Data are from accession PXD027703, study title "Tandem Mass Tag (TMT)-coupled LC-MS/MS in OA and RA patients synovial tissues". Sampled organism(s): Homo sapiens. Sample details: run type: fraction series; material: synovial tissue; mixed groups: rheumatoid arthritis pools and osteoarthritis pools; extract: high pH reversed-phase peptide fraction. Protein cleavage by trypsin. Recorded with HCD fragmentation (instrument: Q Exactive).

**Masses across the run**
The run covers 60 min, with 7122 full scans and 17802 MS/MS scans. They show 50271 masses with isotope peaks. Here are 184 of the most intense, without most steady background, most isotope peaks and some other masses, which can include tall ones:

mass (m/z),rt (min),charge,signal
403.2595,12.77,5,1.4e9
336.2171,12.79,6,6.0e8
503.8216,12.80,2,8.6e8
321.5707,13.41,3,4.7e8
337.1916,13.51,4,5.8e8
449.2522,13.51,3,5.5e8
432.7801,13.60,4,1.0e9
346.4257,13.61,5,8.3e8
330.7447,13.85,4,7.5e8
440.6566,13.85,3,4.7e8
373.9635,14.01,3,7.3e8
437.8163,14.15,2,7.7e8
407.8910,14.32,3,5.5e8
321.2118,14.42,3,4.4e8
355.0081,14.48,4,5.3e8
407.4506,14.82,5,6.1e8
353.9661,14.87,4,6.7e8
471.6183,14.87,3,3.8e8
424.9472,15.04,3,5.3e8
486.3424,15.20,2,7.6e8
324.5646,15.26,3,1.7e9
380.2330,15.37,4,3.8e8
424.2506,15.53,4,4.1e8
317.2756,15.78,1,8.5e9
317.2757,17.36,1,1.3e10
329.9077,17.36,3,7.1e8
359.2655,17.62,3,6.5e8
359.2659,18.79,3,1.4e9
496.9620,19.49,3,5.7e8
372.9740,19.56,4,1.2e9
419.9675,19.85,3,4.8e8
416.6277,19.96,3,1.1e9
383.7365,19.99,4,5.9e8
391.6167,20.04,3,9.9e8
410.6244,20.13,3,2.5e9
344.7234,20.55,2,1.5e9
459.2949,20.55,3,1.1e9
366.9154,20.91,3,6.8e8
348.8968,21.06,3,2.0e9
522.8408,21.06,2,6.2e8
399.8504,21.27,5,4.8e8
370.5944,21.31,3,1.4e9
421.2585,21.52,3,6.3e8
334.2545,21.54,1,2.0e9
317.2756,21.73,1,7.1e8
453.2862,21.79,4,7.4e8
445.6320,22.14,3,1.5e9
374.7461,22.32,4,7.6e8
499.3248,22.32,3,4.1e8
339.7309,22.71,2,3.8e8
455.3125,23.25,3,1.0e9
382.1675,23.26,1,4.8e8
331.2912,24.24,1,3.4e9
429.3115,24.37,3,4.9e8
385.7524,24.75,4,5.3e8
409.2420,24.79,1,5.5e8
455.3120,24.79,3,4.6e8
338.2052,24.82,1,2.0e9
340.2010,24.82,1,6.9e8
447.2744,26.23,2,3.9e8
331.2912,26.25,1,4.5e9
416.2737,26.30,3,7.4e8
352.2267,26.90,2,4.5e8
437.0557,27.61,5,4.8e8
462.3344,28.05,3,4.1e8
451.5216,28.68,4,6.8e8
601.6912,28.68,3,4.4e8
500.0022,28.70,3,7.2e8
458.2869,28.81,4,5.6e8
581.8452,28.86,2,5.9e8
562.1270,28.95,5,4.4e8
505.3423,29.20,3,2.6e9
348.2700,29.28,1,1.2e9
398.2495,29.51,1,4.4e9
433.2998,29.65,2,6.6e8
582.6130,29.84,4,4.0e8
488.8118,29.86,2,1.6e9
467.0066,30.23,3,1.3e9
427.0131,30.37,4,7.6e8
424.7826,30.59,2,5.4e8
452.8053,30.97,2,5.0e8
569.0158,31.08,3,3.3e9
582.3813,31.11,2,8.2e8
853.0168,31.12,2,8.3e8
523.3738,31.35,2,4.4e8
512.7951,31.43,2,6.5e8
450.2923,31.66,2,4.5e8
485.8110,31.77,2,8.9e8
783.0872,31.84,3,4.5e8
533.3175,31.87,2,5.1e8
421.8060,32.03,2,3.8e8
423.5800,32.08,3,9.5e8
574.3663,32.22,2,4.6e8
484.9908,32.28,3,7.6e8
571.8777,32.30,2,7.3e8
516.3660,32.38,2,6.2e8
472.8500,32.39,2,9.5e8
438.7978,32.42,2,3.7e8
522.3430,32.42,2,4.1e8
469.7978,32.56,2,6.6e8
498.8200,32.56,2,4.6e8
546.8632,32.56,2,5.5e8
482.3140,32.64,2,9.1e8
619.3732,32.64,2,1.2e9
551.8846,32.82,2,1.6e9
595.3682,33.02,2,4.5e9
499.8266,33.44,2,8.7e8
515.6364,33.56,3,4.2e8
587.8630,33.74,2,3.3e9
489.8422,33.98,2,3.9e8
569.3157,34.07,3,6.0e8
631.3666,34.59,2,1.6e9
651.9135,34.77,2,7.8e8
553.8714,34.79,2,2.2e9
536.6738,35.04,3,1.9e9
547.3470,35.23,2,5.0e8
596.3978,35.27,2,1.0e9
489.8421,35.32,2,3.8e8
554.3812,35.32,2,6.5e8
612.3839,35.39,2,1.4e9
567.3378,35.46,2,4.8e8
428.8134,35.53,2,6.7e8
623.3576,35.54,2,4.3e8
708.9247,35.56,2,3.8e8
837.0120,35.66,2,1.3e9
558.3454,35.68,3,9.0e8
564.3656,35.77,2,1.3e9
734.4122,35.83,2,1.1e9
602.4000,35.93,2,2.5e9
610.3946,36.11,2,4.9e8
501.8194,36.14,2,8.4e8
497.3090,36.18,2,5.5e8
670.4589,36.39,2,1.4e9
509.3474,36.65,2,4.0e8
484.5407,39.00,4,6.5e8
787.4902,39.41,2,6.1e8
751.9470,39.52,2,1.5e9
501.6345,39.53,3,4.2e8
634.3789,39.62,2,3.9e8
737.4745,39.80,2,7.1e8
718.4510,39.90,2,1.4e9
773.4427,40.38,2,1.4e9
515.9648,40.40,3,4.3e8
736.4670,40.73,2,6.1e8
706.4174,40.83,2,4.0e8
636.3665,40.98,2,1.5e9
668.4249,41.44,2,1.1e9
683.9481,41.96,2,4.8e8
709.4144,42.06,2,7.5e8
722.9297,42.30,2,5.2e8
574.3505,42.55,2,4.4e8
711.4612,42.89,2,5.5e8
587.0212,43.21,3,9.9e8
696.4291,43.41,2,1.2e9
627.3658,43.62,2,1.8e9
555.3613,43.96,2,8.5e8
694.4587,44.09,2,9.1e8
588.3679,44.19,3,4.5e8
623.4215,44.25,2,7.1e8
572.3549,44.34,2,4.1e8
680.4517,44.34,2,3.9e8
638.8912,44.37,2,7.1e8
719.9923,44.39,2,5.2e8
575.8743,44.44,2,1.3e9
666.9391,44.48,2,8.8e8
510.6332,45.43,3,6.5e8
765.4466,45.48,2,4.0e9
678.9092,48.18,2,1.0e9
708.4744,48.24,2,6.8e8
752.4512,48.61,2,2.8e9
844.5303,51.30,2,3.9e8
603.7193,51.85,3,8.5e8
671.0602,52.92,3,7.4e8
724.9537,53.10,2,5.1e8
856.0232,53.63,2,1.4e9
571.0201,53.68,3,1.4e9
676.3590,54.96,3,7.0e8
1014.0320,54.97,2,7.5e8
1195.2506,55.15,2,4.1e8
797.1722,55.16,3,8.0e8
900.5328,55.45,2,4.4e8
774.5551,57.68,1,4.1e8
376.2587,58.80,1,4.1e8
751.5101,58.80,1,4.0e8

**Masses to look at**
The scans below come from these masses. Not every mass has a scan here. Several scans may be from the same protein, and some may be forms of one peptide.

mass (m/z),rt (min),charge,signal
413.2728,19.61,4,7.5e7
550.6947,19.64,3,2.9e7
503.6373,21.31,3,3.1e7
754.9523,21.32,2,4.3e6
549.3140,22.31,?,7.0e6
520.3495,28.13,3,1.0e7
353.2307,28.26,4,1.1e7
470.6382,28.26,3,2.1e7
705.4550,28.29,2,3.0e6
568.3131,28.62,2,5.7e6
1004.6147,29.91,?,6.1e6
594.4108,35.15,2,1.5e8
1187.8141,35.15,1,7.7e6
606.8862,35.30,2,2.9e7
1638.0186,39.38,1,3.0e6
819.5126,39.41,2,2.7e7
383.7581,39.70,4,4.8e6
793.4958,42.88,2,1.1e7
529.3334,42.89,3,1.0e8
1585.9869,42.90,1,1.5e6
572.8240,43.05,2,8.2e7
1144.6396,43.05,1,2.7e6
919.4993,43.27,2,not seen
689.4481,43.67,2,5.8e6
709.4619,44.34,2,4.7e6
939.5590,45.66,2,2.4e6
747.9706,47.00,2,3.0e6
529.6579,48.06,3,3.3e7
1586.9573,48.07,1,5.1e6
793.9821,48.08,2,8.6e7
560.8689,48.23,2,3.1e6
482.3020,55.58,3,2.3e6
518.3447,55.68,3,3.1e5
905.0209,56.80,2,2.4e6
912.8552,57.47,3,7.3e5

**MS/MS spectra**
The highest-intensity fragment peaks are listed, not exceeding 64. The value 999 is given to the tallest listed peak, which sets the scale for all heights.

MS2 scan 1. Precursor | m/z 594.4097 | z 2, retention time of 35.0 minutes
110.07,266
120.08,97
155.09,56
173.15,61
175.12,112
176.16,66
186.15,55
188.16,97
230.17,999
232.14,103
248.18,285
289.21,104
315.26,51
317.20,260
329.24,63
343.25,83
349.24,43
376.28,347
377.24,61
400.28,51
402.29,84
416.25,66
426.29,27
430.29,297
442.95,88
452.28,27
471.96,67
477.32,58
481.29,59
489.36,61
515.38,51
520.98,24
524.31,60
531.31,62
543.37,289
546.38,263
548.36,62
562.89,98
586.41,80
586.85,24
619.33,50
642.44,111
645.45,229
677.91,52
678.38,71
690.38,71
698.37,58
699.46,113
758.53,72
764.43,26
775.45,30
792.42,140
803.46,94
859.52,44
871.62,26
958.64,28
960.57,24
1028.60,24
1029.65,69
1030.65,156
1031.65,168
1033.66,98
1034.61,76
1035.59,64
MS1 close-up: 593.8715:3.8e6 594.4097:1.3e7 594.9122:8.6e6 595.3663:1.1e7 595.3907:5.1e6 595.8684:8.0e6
Interpretation: (tmt)-SLIVGLK(tmt)
Match probability: 0.99
Protein: Protein-glutamine gamma-glutamyltransferase 2 (TGM2, P21980)
Peaks accounted for: {"y1 +K(tmt)": 376.28, "y2 +L": 489.36, "y3 +G": 546.38, "y4 +V": 645.45, "y5 +I": 758.53, "y6 +L": 871.62, "b1 +(tmt)-S": 317.20, "b2 +L": 430.29, "b3 +I": 543.37, "b4 +V": 642.44, "b5 +G": 699.46, "a1": 289.21, "a2": 402.29, "a3": 515.38, "tag ion": 230.17}

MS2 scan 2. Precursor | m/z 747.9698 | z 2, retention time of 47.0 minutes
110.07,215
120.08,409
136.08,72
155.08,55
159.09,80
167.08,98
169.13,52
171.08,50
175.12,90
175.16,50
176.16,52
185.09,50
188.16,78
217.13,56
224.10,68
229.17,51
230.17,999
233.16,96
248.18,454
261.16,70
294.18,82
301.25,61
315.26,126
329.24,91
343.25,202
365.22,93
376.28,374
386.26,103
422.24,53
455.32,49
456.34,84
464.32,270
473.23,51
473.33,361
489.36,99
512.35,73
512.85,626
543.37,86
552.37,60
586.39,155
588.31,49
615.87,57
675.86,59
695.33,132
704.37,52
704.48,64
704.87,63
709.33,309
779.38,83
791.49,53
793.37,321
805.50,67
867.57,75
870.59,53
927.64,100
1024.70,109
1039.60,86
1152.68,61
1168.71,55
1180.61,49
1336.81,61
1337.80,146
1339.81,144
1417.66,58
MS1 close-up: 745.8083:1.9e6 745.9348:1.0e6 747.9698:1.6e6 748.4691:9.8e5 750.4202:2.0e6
Interpretation: (tmt)-LLSFTSQLK(tmt)
Match probability: 0.99
Protein: Solute carrier family 12 member 7 (SLC12A7, Q9Y666)
Peaks accounted for: {"y1 +K(tmt)": 376.28, "y2 +L": 489.36, "y5 +TSQ": 805.50, "y7 +SF": 1039.60, "y8 +L": 1152.68, "b1 +(tmt)-L": 343.25, "b2 +L": 456.34, "b3 +S": 543.37, "b5 +FT": 791.49, "a1": 315.26, "imm F": 120.08, "tag ion": 230.17}

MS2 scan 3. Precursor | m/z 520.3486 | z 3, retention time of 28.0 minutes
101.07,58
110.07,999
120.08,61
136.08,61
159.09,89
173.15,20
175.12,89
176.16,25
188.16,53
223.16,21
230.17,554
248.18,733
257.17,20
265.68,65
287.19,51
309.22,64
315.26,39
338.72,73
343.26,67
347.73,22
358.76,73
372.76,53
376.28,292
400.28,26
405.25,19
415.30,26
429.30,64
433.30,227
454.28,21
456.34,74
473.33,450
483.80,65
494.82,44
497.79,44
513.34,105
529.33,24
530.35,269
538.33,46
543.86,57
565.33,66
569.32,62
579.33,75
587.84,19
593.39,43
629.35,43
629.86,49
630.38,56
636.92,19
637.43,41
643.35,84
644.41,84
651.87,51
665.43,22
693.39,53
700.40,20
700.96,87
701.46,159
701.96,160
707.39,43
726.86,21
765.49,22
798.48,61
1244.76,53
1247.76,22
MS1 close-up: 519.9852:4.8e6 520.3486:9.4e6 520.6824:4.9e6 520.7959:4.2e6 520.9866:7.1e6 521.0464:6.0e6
Interpretation: (tmt)-GPVFVK(tmt)PK(tmt)
Match probability: 0.95
Protein: Latent-transforming growth factor beta-binding protein 1 (LTBP1, Q14766)
Peaks accounted for: {"y1 +K(tmt)": 376.28, "y2 +P": 473.33, "y7²⁺": 636.92, "b1 +(tmt)-G": 287.19, "b4 +PVF": 630.38, "b6²⁺ +VK(tmt)": 543.86, "y5-NH3²⁺": 530.35, "imm F": 120.08, "tag ion": 230.17}

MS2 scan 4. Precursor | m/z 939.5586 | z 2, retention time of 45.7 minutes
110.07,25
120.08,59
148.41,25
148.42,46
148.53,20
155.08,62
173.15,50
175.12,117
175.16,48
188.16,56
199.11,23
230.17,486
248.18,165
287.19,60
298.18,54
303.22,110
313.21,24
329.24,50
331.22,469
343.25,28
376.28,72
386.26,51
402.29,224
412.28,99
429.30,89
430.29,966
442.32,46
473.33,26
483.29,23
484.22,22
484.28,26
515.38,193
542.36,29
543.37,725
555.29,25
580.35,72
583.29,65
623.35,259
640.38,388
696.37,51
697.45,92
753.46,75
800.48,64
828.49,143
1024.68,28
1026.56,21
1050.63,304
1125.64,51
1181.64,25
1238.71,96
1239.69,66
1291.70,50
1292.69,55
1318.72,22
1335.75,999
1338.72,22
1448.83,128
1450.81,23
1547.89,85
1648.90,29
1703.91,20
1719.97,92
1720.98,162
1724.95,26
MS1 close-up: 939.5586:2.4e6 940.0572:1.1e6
Interpretation: (tmt)-TVIPGMPTVIPPGLTR
Match probability: 0.99
Protein: Splicing factor 1 (SF1, Q15637)
Peaks accounted for: {"y1 +R": 175.12, "y6": 640.38, "y7 +I": 753.46, "y10 +PTV": 1050.63, "y13 +PGM": 1335.75, "y14 +I": 1448.83, "y15 +V": 1547.89, "b1 +(tmt)-T": 331.22, "b2 +V": 430.29, "b3 +I": 543.37, "b6 +PGM": 828.49, "y6-NH3": 623.35, "y13-NH3": 1318.72, "b2-H2O": 412.28, "a1": 303.22, "a2": 402.29, "a3": 515.38, "internal PG": 155.08, "internal PT": 199.11, "internal PTV": 298.18, "internal PGMPTV": 583.29, "tag ion": 230.17}

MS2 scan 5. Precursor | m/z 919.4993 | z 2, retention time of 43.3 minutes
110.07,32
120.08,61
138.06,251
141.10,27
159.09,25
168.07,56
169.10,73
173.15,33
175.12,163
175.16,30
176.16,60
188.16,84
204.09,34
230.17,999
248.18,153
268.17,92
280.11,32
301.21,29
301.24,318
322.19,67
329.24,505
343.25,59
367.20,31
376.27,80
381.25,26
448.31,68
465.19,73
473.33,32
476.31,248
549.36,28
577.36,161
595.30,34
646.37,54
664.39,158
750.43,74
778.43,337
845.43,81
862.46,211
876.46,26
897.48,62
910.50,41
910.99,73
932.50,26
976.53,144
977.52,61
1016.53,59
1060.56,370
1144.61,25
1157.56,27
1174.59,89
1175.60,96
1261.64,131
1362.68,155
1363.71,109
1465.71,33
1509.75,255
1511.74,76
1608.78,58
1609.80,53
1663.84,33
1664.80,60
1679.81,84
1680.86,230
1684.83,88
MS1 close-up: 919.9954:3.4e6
Interpretation: (tmt)-VFTSNPTPAVLC(cam)FR
Match probability: 0.99
Protein: F-BAR domain only protein 2 (FCHO2, Q0JRZ9)
Peaks accounted for: {"y1 +R": 175.12, "y2 +F": 322.19, "y4 +LC(cam)": 595.30, "y7 +PAV": 862.46, "y9 +PT": 1060.56, "y11 +SN": 1261.64, "y12 +T": 1362.68, "y13 +F": 1509.75, "b1 +(tmt)-V": 329.24, "b2 +F": 476.31, "b3 +T": 577.36, "b4 +S": 664.39, "b5 +N": 778.43, "b7 +PT": 976.53, "b9 +PA": 1144.61, "y3-NH3": 465.19, "y7-NH3": 845.43, "b4-H2O": 646.37, "a1": 301.24, "a2": 448.31, "a3": 549.36, "a5": 750.43, "p-NH3²⁺": 910.99, "internal PA-CO": 141.10, "internal PA": 169.10, "internal PAV": 268.17, "internal PTPA": 367.20, "internal PAVL": 381.25, "imm F": 120.08, "tag ion": 230.17}

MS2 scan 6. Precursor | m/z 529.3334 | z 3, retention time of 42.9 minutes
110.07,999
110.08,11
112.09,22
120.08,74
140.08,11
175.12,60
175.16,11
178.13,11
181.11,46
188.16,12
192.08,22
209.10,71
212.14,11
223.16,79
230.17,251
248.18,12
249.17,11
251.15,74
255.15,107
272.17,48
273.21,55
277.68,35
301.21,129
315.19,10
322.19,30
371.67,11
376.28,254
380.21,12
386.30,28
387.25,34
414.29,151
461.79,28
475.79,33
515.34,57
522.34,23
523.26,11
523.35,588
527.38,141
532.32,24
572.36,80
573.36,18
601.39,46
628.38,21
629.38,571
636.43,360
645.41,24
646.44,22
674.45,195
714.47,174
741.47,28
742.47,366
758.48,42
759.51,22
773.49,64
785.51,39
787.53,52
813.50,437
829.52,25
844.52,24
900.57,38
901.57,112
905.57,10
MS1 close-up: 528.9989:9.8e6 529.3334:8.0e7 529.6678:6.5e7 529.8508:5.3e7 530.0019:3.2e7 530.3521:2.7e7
Interpretation: (tmt)-ALTGGIAHLFK(tmt)
Match probability: 0.99
Protein: Dihydrolipoyl dehydrogenase, mitochondrial (DLD, P09622)
Peaks accounted for: {"y1 +K(tmt)": 376.28, "y2 +F": 523.35, "y3 +L": 636.43, "y4 +H": 773.49, "y4²⁺": 387.25, "y5 +A": 844.52, "b1 +(tmt)-A": 301.21, "b2 +L": 414.29, "b3 +T": 515.34, "b4 +G": 572.36, "b5 +G": 629.38, "b6 +I": 742.47, "b7 +A": 813.50, "b8²⁺ +H": 475.79, "b9²⁺ +L": 532.32, "a1": 273.21, "a2": 386.30, "a5": 601.39, "a6": 714.47, "a7": 785.51, "internal AH-CO": 181.11, "internal AH": 209.10, "internal HL-CO": 223.16, "internal HL": 251.15, "internal IAH": 322.19, "imm H": 110.07, "imm F": 120.08, "tag ion": 230.17}
Probably co-isolated: (tmt)-ALLFIPR (2+), giving y1 175.12, y2 272.17, b3 527.38, y5 645.41, b4 674.45, b5 787.53

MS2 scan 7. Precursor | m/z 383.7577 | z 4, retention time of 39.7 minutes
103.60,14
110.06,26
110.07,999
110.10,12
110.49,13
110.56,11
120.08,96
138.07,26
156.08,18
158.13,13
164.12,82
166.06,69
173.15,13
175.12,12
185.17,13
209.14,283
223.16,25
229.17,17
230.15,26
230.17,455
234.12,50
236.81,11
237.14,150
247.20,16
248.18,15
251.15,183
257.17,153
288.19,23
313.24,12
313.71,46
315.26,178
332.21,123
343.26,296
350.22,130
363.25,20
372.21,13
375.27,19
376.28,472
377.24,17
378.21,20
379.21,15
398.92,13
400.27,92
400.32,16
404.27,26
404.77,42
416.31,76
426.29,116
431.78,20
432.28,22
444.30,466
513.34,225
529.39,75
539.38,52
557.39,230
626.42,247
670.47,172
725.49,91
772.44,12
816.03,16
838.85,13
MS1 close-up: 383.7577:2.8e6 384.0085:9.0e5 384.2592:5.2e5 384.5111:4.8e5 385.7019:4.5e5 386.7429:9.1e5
Interpretation: (tmt)-LTLLHVLHK(tmt)
Match probability: 0.99
Protein: Thromboxane-A synthase (TBXAS1, P24557)
Peaks accounted for: {"y1 +K(tmt)": 376.28, "y2 +H": 513.34, "y2²⁺": 257.17, "y3 +L": 626.42, "y3²⁺": 313.71, "y4 +V": 725.49, "y4²⁺": 363.25, "y5²⁺ +H": 431.78, "y5³⁺": 288.19, "b1 +(tmt)-L": 343.26, "b2 +T": 444.30, "b3 +L": 557.39, "b4 +L": 670.47, "b5²⁺ +H": 404.27, "b2-H2O": 426.29, "b3-H2O": 539.38, "a1": 315.26, "a2": 416.31, "a3": 529.39, "internal HV-CO": 209.14, "internal LH-CO": 223.16, "internal HV": 237.14, "internal LH": 251.15, "internal LHV": 350.22, "imm H": 110.07, "tag ion": 230.17, "y5²⁺+i": 432.28}

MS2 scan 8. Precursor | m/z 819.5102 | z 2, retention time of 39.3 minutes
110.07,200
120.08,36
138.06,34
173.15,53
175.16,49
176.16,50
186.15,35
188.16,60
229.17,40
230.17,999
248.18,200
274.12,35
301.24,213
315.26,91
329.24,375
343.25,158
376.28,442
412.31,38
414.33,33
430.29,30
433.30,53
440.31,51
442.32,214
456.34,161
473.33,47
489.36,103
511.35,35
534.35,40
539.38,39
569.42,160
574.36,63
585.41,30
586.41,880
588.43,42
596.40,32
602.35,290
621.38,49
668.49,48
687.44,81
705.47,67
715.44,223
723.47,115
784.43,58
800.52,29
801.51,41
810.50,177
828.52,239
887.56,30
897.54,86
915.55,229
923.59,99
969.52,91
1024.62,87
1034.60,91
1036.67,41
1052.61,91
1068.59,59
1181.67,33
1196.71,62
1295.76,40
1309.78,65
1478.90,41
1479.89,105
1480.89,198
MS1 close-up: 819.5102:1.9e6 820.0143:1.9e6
Interpretation: (tmt)-VIC(cam)ILSHPIK(tmt)
Match probability: 0.99
Protein: Rab GDP dissociation inhibitor beta (GDI2, P50395)
Peaks accounted for: {"y1 +K(tmt)": 376.28, "y2 +I": 489.36, "y3 +P": 586.41, "y4 +H": 723.47, "y5 +S": 810.50, "y6 +L": 923.59, "y7 +I": 1036.67, "y8 +C(cam)": 1196.71, "y9 +I": 1309.78, "b1 +(tmt)-V": 329.24, "b2 +I": 442.32, "b3 +C(cam)": 602.35, "b4 +I": 715.44, "b5 +L": 828.52, "b6 +S": 915.55, "b7 +H": 1052.61, "y4-H2O": 705.47, "b6-H2O": 897.54, "b7-H2O": 1034.60, "a1": 301.24, "a2": 414.33, "a3": 574.36, "a4": 687.44, "a5": 800.52, "a6": 887.56, "a7": 1024.62, "internal IC(cam)": 274.12, "imm H": 110.07, "tag ion": 230.17}

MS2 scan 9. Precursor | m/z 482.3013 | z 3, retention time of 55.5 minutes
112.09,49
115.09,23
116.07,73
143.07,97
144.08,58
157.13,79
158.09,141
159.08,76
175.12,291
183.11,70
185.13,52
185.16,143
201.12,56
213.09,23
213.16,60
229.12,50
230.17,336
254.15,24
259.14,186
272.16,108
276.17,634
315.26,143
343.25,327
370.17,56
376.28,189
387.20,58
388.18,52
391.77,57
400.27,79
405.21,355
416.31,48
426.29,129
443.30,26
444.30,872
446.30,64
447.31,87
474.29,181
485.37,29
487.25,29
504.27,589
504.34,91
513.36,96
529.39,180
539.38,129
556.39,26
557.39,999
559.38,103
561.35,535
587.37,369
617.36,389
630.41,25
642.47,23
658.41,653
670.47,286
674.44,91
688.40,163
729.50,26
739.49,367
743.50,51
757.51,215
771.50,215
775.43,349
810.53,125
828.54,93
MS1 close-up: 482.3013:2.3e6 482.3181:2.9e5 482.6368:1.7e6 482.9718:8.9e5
Interpretation: (tmt)-ITLLSALVETR
Match probability: 0.99
Protein: Alpha-1-antichymotrypsin (SERPINA3, P01011)
Peaks accounted for: {"y1 +R": 175.12, "y2 +T": 276.17, "y3 +E": 405.21, "y4 +V": 504.27, "y5 +L": 617.36, "y6 +A": 688.40, "y7 +S": 775.43, "b1 +(tmt)-I": 343.25, "b2 +T": 444.30, "b3 +L": 557.39, "b4 +L": 670.47, "b6 +SA": 828.54, "y1-NH3": 158.09, "y2-NH3": 259.14, "y3-H2O": 387.20, "y3-NH3": 388.18, "y4-NH3": 487.25, "b2-H2O": 426.29, "b3-H2O": 539.38, "b5-H2O": 739.49, "b6-H2O": 810.53, "a1": 315.26, "a2": 416.31, "a3": 529.39, "a4": 642.47, "internal AL-CO": 157.13, "internal SA": 159.08, "internal LS-H2O": 183.11, "internal AL": 185.13, "internal LV-CO": 185.16, "internal LS": 201.12, "internal LV": 213.16, "internal VE": 229.12, "internal LSA-H2O": 254.15, "internal LSA": 272.16, "imm R-NH3": 112.09, "tag ion": 230.17}

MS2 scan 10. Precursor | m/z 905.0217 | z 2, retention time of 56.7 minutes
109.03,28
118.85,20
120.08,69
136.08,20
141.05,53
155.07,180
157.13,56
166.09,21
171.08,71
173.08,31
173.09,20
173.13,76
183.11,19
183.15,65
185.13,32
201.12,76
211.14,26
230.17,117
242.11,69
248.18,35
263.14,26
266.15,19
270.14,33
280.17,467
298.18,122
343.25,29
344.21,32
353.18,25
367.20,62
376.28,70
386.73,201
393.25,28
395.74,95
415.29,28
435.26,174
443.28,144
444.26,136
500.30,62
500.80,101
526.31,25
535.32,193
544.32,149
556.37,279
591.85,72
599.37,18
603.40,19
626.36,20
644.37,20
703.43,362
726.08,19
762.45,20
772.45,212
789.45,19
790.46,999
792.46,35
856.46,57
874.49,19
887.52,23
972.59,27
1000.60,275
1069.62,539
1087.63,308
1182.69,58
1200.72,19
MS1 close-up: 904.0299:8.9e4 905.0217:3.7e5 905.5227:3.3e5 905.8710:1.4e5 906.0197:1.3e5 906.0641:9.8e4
Interpretation: (tmt)-NVIFSPLSISTALAF
Match probability: 0.99
Protein: Alpha-1-antichymotrypsin (SERPINA3, P01011)
Peaks accounted for: {"y1 +F": 166.09, "b1 +(tmt)-N": 344.21, "b2 +V": 443.28, "b3 +I": 556.37, "b4 +F": 703.43, "b5 +S": 790.46, "b6 +P": 887.52, "b7 +L": 1000.60, "b8 +S": 1087.63, "b9 +I": 1200.72, "b5-H2O": 772.45, "b8-H2O": 1069.62, "a2": 415.29, "internal AL-CO": 157.13, "internal TA": 173.09, "internal LS-CO": 173.13, "internal LS-H2O": 183.11, "internal PL-CO": 183.15, "internal AL": 185.13, "internal LS": 201.12, "internal PL": 211.14, "internal SPL-H2O": 280.17, "internal SPL": 298.18, "imm F": 120.08, "tag ion": 230.17}

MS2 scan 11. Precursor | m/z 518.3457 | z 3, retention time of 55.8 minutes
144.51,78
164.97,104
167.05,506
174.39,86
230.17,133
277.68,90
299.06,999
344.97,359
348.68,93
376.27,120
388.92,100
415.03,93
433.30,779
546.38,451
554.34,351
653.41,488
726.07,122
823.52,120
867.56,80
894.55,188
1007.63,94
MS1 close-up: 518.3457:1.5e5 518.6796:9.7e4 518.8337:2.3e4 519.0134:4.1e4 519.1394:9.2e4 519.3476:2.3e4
Interpretation: (tmt)-PVQVIGALIGK(tmt)
Match probability: 0.99
Protein: COP9 signalosome complex subunit 6 (COPS6, Q7L5N1)
Peaks accounted for: {"y1 +K(tmt)": 376.27, "y2 +G": 433.30, "y3 +I": 546.38, "b3 +(tmt)-PVQ": 554.34, "b4 +V": 653.41, "b6 +IG": 823.52, "b7 +A": 894.55, "b8 +L": 1007.63, "tag ion": 230.17}

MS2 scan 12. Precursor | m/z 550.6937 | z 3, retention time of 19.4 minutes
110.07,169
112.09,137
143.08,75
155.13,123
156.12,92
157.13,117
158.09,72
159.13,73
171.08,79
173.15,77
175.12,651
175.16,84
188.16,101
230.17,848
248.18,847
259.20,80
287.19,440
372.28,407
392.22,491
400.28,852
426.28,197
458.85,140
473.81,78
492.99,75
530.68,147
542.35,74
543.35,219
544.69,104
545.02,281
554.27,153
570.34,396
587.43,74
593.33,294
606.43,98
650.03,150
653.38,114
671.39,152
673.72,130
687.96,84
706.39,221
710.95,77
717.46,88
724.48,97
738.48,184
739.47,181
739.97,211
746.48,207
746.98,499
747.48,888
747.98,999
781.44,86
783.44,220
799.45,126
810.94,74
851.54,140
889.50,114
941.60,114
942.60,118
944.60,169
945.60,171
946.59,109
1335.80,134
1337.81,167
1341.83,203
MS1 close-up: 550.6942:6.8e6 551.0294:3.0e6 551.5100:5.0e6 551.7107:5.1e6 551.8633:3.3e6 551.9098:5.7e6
Interpretation: (tmt)-K(tmt)K(tmt)PGIYTR
Match probability: 0.90
Protein: Complement factor D (CFD, P00746)
Peaks accounted for: {"y1 +R": 175.12, "y6": 706.39, "b1 +(tmt)-K(tmt)": 587.43, "b5²⁺": 606.43, "b6²⁺ +Y": 687.96, "b7²⁺ +T": 738.48, "y1-NH3": 158.09, "p-H2O³⁺": 544.69, "p-NH3³⁺": 545.02, "imm R-NH3": 112.09, "tag ion": 230.17}

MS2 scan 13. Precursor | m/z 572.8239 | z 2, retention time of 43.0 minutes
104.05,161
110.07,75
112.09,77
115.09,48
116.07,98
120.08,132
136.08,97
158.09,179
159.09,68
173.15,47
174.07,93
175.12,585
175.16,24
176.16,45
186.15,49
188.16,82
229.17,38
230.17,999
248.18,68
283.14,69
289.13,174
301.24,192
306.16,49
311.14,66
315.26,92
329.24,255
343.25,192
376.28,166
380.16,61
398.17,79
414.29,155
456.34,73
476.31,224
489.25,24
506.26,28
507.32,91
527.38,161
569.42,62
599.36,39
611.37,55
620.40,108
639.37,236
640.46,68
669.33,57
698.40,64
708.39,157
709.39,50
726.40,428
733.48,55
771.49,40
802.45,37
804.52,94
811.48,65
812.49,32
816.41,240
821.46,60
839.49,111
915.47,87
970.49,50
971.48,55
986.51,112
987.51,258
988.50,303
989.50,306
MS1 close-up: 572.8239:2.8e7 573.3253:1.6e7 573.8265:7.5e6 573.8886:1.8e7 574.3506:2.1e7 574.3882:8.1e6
Interpretation: (tmt)-VFYSLMR
Match probability: 0.99
Protein: Epoxide hydrolase 1 (EPHX1, P07099)
Peaks accounted for: {"y1 +R": 175.12, "y2 +M": 306.16, "y6": 816.41, "b1 +(tmt)-V": 329.24, "b2 +F": 476.31, "b3 +Y": 639.37, "b4 +S": 726.40, "b5 +L": 839.49, "y1-NH3": 158.09, "y2-NH3": 289.13, "y4-NH3": 489.25, "b4-H2O": 708.39, "a1": 301.24, "a3": 611.37, "internal FY-CO": 283.14, "internal FY": 311.14, "internal FYS-H2O": 380.16, "internal FYS": 398.17, "imm M": 104.05, "imm R-NH3": 112.09, "imm F": 120.08, "imm Y": 136.08, "tag ion": 230.17}

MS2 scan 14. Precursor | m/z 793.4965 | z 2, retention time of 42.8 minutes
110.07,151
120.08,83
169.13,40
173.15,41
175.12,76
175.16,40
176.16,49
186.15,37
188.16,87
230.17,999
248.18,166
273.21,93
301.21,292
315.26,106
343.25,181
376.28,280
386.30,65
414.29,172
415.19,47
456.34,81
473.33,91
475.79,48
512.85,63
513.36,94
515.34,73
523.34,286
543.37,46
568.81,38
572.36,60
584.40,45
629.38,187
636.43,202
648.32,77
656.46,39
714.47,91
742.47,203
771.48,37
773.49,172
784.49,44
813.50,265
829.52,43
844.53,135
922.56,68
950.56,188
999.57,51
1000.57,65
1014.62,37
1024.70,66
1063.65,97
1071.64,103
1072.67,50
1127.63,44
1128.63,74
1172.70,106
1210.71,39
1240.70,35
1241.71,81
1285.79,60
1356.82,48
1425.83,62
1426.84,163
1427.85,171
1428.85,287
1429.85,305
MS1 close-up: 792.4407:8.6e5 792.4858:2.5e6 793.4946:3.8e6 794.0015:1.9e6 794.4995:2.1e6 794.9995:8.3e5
The same neutral mass as scan 6, in a different charge state and at about the same time. Shared peaks include scan 6's b6, b7, b8²⁺, y1, y2, y3, y4 and y5.
Interpretation: (tmt)-ALTGGIAHLFK(tmt)
Match probability: 0.99
Protein: Dihydrolipoyl dehydrogenase, mitochondrial (DLD, P09622)
Peaks accounted for: {"y1 +K(tmt)": 376.28, "y2 +F": 523.34, "y3 +L": 636.43, "y4 +H": 773.49, "y5 +A": 844.53, "y8 +GGI": 1071.64, "y9 +T": 1172.70, "y10 +L": 1285.79, "b1 +(tmt)-A": 301.21, "b2 +L": 414.29, "b3 +T": 515.34, "b4 +G": 572.36, "b5 +G": 629.38, "b6 +I": 742.47, "b7 +A": 813.50, "b8 +H": 950.56, "b8²⁺": 475.79, "b9 +L": 1063.65, "b10 +F": 1210.71, "a1": 273.21, "a2": 386.30, "a6": 714.47, "a8": 922.56, "p-H2O²⁺": 784.49, "imm H": 110.07, "imm F": 120.08, "tag ion": 230.17}

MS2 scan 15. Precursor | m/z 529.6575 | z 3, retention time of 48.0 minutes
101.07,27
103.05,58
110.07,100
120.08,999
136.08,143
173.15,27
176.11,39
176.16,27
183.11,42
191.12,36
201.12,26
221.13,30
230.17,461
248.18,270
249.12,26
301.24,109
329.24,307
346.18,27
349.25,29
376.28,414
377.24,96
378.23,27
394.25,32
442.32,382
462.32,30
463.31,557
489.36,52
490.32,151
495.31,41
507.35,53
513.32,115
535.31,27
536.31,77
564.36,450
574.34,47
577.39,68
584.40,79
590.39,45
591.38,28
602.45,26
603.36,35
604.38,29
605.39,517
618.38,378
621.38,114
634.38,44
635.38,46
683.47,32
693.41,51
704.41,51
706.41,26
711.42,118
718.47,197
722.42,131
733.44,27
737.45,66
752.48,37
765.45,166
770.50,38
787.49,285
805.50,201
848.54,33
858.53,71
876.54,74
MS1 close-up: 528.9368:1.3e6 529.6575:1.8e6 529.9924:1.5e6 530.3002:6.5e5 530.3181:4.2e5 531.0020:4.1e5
Interpretation: (tmt)-VLYLSAFTSK(tmt)
Match probability: 0.99
Protein: Thy-1 membrane glycoprotein (THY1, P04216)
Peaks accounted for: {"y1 +K(tmt)": 376.28, "y2 +S": 463.31, "y3 +T": 564.36, "y4 +F": 711.42, "b1 +(tmt)-V": 329.24, "b2 +L": 442.32, "b3 +Y": 605.39, "b4 +L": 718.47, "b5 +S": 805.50, "b6 +A": 876.54, "y4-H2O": 693.41, "b5-H2O": 787.49, "b6-H2O": 858.53, "a1": 301.24, "a3": 577.39, "a6": 848.54, "internal LS-H2O": 183.11, "internal LS": 201.12, "internal FT-CO": 221.13, "internal FT": 249.12, "imm F": 120.08, "imm Y": 136.08, "tag ion": 230.17}

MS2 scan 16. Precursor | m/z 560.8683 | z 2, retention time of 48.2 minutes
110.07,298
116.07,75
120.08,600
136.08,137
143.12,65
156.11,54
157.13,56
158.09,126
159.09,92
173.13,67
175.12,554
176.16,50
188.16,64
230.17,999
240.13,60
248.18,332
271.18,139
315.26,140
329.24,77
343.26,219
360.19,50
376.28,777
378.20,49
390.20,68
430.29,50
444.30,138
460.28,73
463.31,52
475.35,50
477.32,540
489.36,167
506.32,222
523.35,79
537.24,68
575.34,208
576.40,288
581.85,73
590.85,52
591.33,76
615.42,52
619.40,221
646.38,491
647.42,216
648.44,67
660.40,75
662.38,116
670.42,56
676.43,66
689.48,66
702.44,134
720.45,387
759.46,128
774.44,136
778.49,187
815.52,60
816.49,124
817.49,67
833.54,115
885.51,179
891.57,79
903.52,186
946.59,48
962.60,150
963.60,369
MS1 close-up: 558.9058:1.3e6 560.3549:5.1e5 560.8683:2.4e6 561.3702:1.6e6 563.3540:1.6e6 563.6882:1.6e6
Interpretation: (tmt)-LYITLIR
Match probability: 0.70
Not ruled out: (tmt)-IYLTLLR 0.30
Protein: Nck-associated protein 1-like (NCKAP1L, P55160) (or a close relative)
Peaks accounted for (top candidate): {"y1 +R": 175.12, "y5": 615.42, "y6 +Y": 778.49, "b1 +(tmt)-L": 343.26, "b2 +Y": 506.32, "b3 +I": 619.40, "b4 +T": 720.45, "b5 +L": 833.54, "y1-NH3": 158.09, "y2-NH3": 271.18, "b4-H2O": 702.44, "b5-H2O": 815.52, "a1": 315.26, "internal YIT-H2O": 360.19, "internal YIT": 378.20, "imm Y": 136.08, "tag ion": 230.17}

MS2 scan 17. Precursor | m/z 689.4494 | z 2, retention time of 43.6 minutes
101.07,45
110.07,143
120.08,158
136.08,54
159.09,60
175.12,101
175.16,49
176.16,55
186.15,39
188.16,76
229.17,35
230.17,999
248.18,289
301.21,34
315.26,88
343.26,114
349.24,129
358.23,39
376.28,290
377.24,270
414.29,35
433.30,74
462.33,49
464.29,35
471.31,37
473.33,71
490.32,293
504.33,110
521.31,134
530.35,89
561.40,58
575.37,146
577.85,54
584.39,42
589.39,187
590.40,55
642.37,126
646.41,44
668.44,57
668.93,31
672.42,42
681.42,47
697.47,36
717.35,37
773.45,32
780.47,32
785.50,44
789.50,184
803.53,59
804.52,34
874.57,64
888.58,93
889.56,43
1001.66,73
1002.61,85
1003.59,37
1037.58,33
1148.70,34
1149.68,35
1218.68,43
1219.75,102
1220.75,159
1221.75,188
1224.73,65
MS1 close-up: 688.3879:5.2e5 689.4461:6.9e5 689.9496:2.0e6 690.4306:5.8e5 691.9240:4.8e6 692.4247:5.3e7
Interpretation: (tmt)-FLVTLAQK(tmt)
Match probability: 0.99
Protein: Ubiquitin carboxyl-terminal hydrolase 24 (USP24, Q9UPU5)
Peaks accounted for: {"y1 +K(tmt)": 376.28, "y2 +Q": 504.33, "y3 +A": 575.37, "y5 +TL": 789.50, "y6 +V": 888.58, "y7 +L": 1001.66, "b1 +(tmt)-F": 377.24, "b2 +L": 490.32, "b3 +V": 589.39, "b5 +TL": 803.53, "b6 +A": 874.57, "b7 +Q": 1002.61, "b4-H2O": 672.42, "b5-H2O": 785.50, "a1": 349.24, "a2": 462.33, "a3": 561.40, "imm Q": 101.07, "imm F": 120.08, "tag ion": 230.17}

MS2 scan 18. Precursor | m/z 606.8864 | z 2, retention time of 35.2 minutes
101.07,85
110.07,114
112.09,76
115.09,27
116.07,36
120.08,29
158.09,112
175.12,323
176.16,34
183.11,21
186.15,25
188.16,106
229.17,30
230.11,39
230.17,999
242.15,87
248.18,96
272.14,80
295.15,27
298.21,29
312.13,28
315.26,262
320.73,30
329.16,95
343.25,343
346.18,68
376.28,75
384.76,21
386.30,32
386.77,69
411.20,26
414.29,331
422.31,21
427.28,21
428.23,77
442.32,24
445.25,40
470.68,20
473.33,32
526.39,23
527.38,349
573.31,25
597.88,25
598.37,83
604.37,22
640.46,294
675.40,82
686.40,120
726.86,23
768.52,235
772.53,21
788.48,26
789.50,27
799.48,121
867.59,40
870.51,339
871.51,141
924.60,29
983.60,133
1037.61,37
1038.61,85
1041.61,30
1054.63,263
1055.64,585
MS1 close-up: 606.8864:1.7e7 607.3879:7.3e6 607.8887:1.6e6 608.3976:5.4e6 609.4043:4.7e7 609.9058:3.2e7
Interpretation: (tmt)-LAILQVGNR
Match probability: 0.99
Protein: C-1-tetrahydrofolate synthase, cytoplasmic (MTHFD1, P11586)
Peaks accounted for: {"y1 +R": 175.12, "y3 +GN": 346.18, "y4 +V": 445.25, "y5 +Q": 573.31, "y6 +L": 686.40, "y7 +I": 799.48, "y8 +A": 870.51, "b1 +(tmt)-L": 343.25, "b2 +A": 414.29, "b3 +I": 527.38, "b4 +L": 640.46, "b5 +Q": 768.52, "b6 +V": 867.59, "b7 +G": 924.60, "y1-NH3": 158.09, "y2-NH3": 272.14, "y3-NH3": 329.16, "y4-NH3": 428.23, "a1": 315.26, "a2": 386.30, "p-H2O²⁺": 597.88, "p-NH3²⁺": 598.37, "internal LQ": 242.15, "internal AIL": 298.21, "imm Q": 101.07, "imm R-NH3": 112.09, "tag ion": 230.17}

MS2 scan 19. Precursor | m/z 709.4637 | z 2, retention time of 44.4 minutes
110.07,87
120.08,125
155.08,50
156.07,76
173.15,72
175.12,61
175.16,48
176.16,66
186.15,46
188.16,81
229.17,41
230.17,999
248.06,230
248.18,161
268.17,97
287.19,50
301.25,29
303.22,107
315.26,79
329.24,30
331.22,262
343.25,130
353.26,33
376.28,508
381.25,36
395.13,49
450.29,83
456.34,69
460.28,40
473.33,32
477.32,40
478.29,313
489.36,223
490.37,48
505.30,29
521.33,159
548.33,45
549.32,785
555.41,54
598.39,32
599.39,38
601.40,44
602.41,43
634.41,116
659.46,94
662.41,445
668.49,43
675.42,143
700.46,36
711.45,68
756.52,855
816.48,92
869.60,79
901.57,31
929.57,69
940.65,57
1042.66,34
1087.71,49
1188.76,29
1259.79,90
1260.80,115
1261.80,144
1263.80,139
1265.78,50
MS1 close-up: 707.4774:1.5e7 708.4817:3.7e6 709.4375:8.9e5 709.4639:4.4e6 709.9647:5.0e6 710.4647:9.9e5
Interpretation: (tmt)-TFALPGIIK(tmt)
Match probability: 0.99
Protein: F-BAR domain only protein 2 (FCHO2, Q0JRZ9)
Peaks accounted for: {"y1 +K(tmt)": 376.28, "y2 +I": 489.36, "y4 +GI": 659.46, "y5 +P": 756.52, "y6 +L": 869.60, "y7 +A": 940.65, "y8 +F": 1087.71, "b1 +(tmt)-T": 331.22, "b2 +F": 478.29, "b3 +A": 549.32, "b4 +L": 662.41, "b6 +PG": 816.48, "b7 +I": 929.57, "b8 +I": 1042.66, "b2-H2O": 460.28, "a1": 303.22, "a2": 450.29, "a3": 521.33, "a4": 634.41, "a7": 901.57, "p-H2O²⁺": 700.46, "internal PG": 155.08, "internal LPG": 268.17, "internal LPGI": 381.25, "imm F": 120.08, "tag ion": 230.17}

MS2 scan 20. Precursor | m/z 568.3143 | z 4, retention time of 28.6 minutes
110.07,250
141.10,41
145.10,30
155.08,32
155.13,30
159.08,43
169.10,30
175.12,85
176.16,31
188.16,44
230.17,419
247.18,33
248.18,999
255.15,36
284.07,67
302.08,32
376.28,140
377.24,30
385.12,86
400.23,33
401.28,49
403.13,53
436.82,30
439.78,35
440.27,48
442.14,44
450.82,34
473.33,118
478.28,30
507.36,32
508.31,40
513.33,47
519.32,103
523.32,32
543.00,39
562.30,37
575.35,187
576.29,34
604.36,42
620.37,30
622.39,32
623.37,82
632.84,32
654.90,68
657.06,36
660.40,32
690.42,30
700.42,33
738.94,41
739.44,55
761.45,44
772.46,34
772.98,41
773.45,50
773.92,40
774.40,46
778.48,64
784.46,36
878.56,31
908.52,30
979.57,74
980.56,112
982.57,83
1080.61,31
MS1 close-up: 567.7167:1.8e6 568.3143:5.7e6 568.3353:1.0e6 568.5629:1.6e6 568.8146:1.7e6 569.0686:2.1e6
Interpretation: none found

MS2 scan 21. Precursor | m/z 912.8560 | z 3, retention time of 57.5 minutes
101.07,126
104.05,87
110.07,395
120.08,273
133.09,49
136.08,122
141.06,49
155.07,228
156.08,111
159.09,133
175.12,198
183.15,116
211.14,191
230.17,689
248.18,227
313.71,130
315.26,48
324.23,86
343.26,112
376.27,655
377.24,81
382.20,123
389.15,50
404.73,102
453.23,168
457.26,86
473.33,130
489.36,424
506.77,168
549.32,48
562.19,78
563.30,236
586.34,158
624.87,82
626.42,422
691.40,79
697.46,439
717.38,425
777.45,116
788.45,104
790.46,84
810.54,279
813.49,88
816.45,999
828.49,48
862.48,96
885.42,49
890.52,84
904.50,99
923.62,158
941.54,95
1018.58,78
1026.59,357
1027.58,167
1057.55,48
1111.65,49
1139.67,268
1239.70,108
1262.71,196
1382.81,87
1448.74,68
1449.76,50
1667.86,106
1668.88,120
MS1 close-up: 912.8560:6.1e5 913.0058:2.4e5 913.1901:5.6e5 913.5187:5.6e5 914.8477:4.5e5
Interpretation: (tmt)-LNEMVPLISQAC(cam)DLLLAHLK(tmt)
Match probability: 0.99
Protein: Thromboxane-A synthase (TBXAS1, P24557)
Peaks accounted for: {"y1 +K(tmt)": 376.27, "y2 +L": 489.36, "y3 +H": 626.42, "y3²⁺": 313.71, "y4 +A": 697.46, "y5 +L": 810.54, "y6 +L": 923.62, "y10": 1382.81, "b1 +(tmt)-L": 343.26, "b3 +NE": 586.34, "b4 +M": 717.38, "b5 +V": 816.45, "b7 +PL": 1026.59, "b8 +I": 1139.67, "a1": 315.26, "a5": 788.45, "internal PL-CO": 183.15, "internal PL": 211.14, "internal PLI": 324.23, "internal C(cam)DL": 389.15, "imm Q": 101.07, "imm M": 104.05, "imm H": 110.07, "tag ion": 230.17}

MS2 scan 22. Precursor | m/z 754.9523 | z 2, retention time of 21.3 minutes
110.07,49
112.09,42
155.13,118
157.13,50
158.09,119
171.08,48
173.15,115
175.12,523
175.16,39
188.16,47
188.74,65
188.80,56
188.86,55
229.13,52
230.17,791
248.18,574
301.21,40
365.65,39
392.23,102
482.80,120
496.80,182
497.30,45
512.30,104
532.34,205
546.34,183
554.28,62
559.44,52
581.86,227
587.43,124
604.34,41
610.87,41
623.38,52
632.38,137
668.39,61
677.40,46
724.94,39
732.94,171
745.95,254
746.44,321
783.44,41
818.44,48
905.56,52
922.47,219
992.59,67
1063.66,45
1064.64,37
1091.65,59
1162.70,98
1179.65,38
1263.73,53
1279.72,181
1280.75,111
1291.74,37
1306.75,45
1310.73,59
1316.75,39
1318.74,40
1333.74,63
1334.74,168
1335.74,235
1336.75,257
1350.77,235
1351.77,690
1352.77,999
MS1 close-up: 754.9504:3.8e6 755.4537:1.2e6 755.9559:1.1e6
Interpretation: (tmt)-K(tmt)GFNSVATAR
Match probability: 0.98
Protein: Epoxide hydrolase 1 (EPHX1, P07099)
Peaks accounted for: {"y1 +R": 175.12, "y6": 604.34, "y9 +GFN": 922.47, "b1 +(tmt)-K(tmt)": 587.43, "b4 +GFN": 905.56, "b5 +S": 992.59, "b5²⁺": 496.80, "b6 +V": 1091.65, "b6²⁺": 546.34, "b7 +A": 1162.70, "b7²⁺": 581.86, "b8 +T": 1263.73, "b8²⁺": 632.38, "y1-NH3": 158.09, "y2-NH3": 229.13, "b8-H2O²⁺": 623.38, "b9-H2O": 1316.75, "a1": 559.44, "p-H2O²⁺": 745.95, "p-NH3²⁺": 746.44, "imm R-NH3": 112.09, "tag ion": 230.17}

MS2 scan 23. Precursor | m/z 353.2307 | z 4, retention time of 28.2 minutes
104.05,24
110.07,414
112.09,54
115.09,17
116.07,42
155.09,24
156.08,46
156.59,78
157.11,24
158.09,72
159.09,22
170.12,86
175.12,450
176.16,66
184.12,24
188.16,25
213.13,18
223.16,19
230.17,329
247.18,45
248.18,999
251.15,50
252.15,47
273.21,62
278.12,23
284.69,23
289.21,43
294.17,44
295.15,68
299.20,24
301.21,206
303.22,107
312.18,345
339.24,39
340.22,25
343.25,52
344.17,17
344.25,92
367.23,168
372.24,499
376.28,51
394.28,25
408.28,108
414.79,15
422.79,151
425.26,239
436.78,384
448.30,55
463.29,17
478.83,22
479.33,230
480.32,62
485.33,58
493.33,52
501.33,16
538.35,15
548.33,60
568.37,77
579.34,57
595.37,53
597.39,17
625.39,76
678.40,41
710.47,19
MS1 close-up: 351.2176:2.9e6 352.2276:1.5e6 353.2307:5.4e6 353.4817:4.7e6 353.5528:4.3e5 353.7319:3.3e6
Interpretation: (tmt)-GK(tmt)EVIIHR
Match probability: 0.95
Protein: Selenoprotein N (SELENON, Q9NZV5)
Peaks accounted for: {"y1 +R": 175.12, "y2 +H": 312.18, "y2²⁺": 156.59, "y3 +I": 425.26, "y3²⁺": 213.13, "y4 +I": 538.35, "b4²⁺": 436.78, "b5²⁺ +I": 493.33, "y1-H2O": 157.11, "y1-NH3": 158.09, "y2-H2O": 294.17, "y2-NH3": 295.15, "imm H": 110.07, "imm R-NH3": 112.09, "tag ion": 230.17}

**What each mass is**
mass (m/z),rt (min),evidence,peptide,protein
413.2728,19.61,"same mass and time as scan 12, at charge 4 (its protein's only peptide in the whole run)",(tmt)-K(tmt)K(tmt)PGIYTR,CFD (rests on one peptide)
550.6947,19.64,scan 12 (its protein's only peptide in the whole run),(tmt)-K(tmt)K(tmt)PGIYTR,CFD (rests on one peptide)
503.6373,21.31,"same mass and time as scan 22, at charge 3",(tmt)-K(tmt)GFNSVATAR,EPHX1
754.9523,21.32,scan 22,(tmt)-K(tmt)GFNSVATAR,EPHX1
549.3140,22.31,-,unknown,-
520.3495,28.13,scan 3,(tmt)-GPVFVK(tmt)PK(tmt),LTBP1
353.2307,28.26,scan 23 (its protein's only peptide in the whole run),(tmt)-GK(tmt)EVIIHR,SELENON (rests on one peptide)
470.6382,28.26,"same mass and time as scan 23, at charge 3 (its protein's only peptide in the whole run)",(tmt)-GK(tmt)EVIIHR,SELENON (rests on one peptide)
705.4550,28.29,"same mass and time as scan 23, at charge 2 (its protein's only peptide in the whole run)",(tmt)-GK(tmt)EVIIHR,SELENON (rests on one peptide)
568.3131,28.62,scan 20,unknown,-
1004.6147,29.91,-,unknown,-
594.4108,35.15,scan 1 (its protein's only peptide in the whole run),(tmt)-SLIVGLK(tmt),TGM2 (rests on one peptide)
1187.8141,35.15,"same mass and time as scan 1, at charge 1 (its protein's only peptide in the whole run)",(tmt)-SLIVGLK(tmt),TGM2 (rests on one peptide)
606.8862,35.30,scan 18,(tmt)-LAILQVGNR,MTHFD1
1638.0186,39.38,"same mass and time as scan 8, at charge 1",(tmt)-VIC(cam)ILSHPIK(tmt),GDI2
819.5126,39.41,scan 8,(tmt)-VIC(cam)ILSHPIK(tmt),GDI2
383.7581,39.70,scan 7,(tmt)-LTLLHVLHK(tmt),TBXAS1
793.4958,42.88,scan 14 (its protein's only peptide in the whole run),(tmt)-ALTGGIAHLFK(tmt),DLD (rests on one peptide)
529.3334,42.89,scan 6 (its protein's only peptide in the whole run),(tmt)-ALTGGIAHLFK(tmt),DLD (rests on one peptide)
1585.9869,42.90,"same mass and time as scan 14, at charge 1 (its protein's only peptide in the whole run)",(tmt)-ALTGGIAHLFK(tmt),DLD (rests on one peptide)
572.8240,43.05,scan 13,(tmt)-VFYSLMR,EPHX1
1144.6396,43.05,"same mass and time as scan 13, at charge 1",(tmt)-VFYSLMR,EPHX1
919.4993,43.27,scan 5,(tmt)-VFTSNPTPAVLC(cam)FR,FCHO2
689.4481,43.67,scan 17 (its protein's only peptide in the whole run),(tmt)-FLVTLAQK(tmt),USP24 (rests on one peptide)
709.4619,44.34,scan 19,(tmt)-TFALPGIIK(tmt),FCHO2
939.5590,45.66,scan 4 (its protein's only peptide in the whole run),(tmt)-TVIPGMPTVIPPGLTR,SF1 (rests on one peptide)
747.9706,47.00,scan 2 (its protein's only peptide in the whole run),(tmt)-LLSFTSQLK(tmt),SLC12A7 (rests on one peptide)
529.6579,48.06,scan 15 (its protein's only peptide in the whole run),(tmt)-VLYLSAFTSK(tmt),THY1 (rests on one peptide)
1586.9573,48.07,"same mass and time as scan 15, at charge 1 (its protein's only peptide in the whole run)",(tmt)-VLYLSAFTSK(tmt),THY1 (rests on one peptide)
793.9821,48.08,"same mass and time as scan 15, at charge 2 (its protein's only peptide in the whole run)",(tmt)-VLYLSAFTSK(tmt),THY1 (rests on one peptide)
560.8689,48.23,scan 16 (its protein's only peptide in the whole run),(tmt)-LYITLIR (I or L uncertain),NCKAP1L (or a close relative) (rests on one peptide)
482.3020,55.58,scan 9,(tmt)-ITLLSALVETR,SERPINA3
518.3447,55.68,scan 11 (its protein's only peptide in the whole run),(tmt)-PVQVIGALIGK(tmt),COPS6 (rests on one peptide)
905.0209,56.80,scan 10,(tmt)-NVIFSPLSISTALAF,SERPINA3
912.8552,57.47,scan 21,(tmt)-LNEMVPLISQAC(cam)DLLLAHLK(tmt),TBXAS1

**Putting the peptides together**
- Scans 5 and 19: 2 peptides of F-BAR domain only protein 2 (FCHO2, Q0JRZ9). These scans cover residues 289-297 and 584-597 of its 810 residues.
- Scans 7 and 21: 2 peptides of Thromboxane-A synthase (TBXAS1, P24557). These scans cover residues 148-167 and 491-499 of its 533 residues.
- Scans 9 and 10: 2 peptides of Alpha-1-antichymotrypsin (SERPINA3, P01011). These scans cover residues 72-86 and 380-390 of its 423 residues.
- Scans 13 and 22: 2 peptides of Epoxide hydrolase 1 (EPHX1, P07099). These scans cover residues 197-206 and 289-295 of its 455 residues.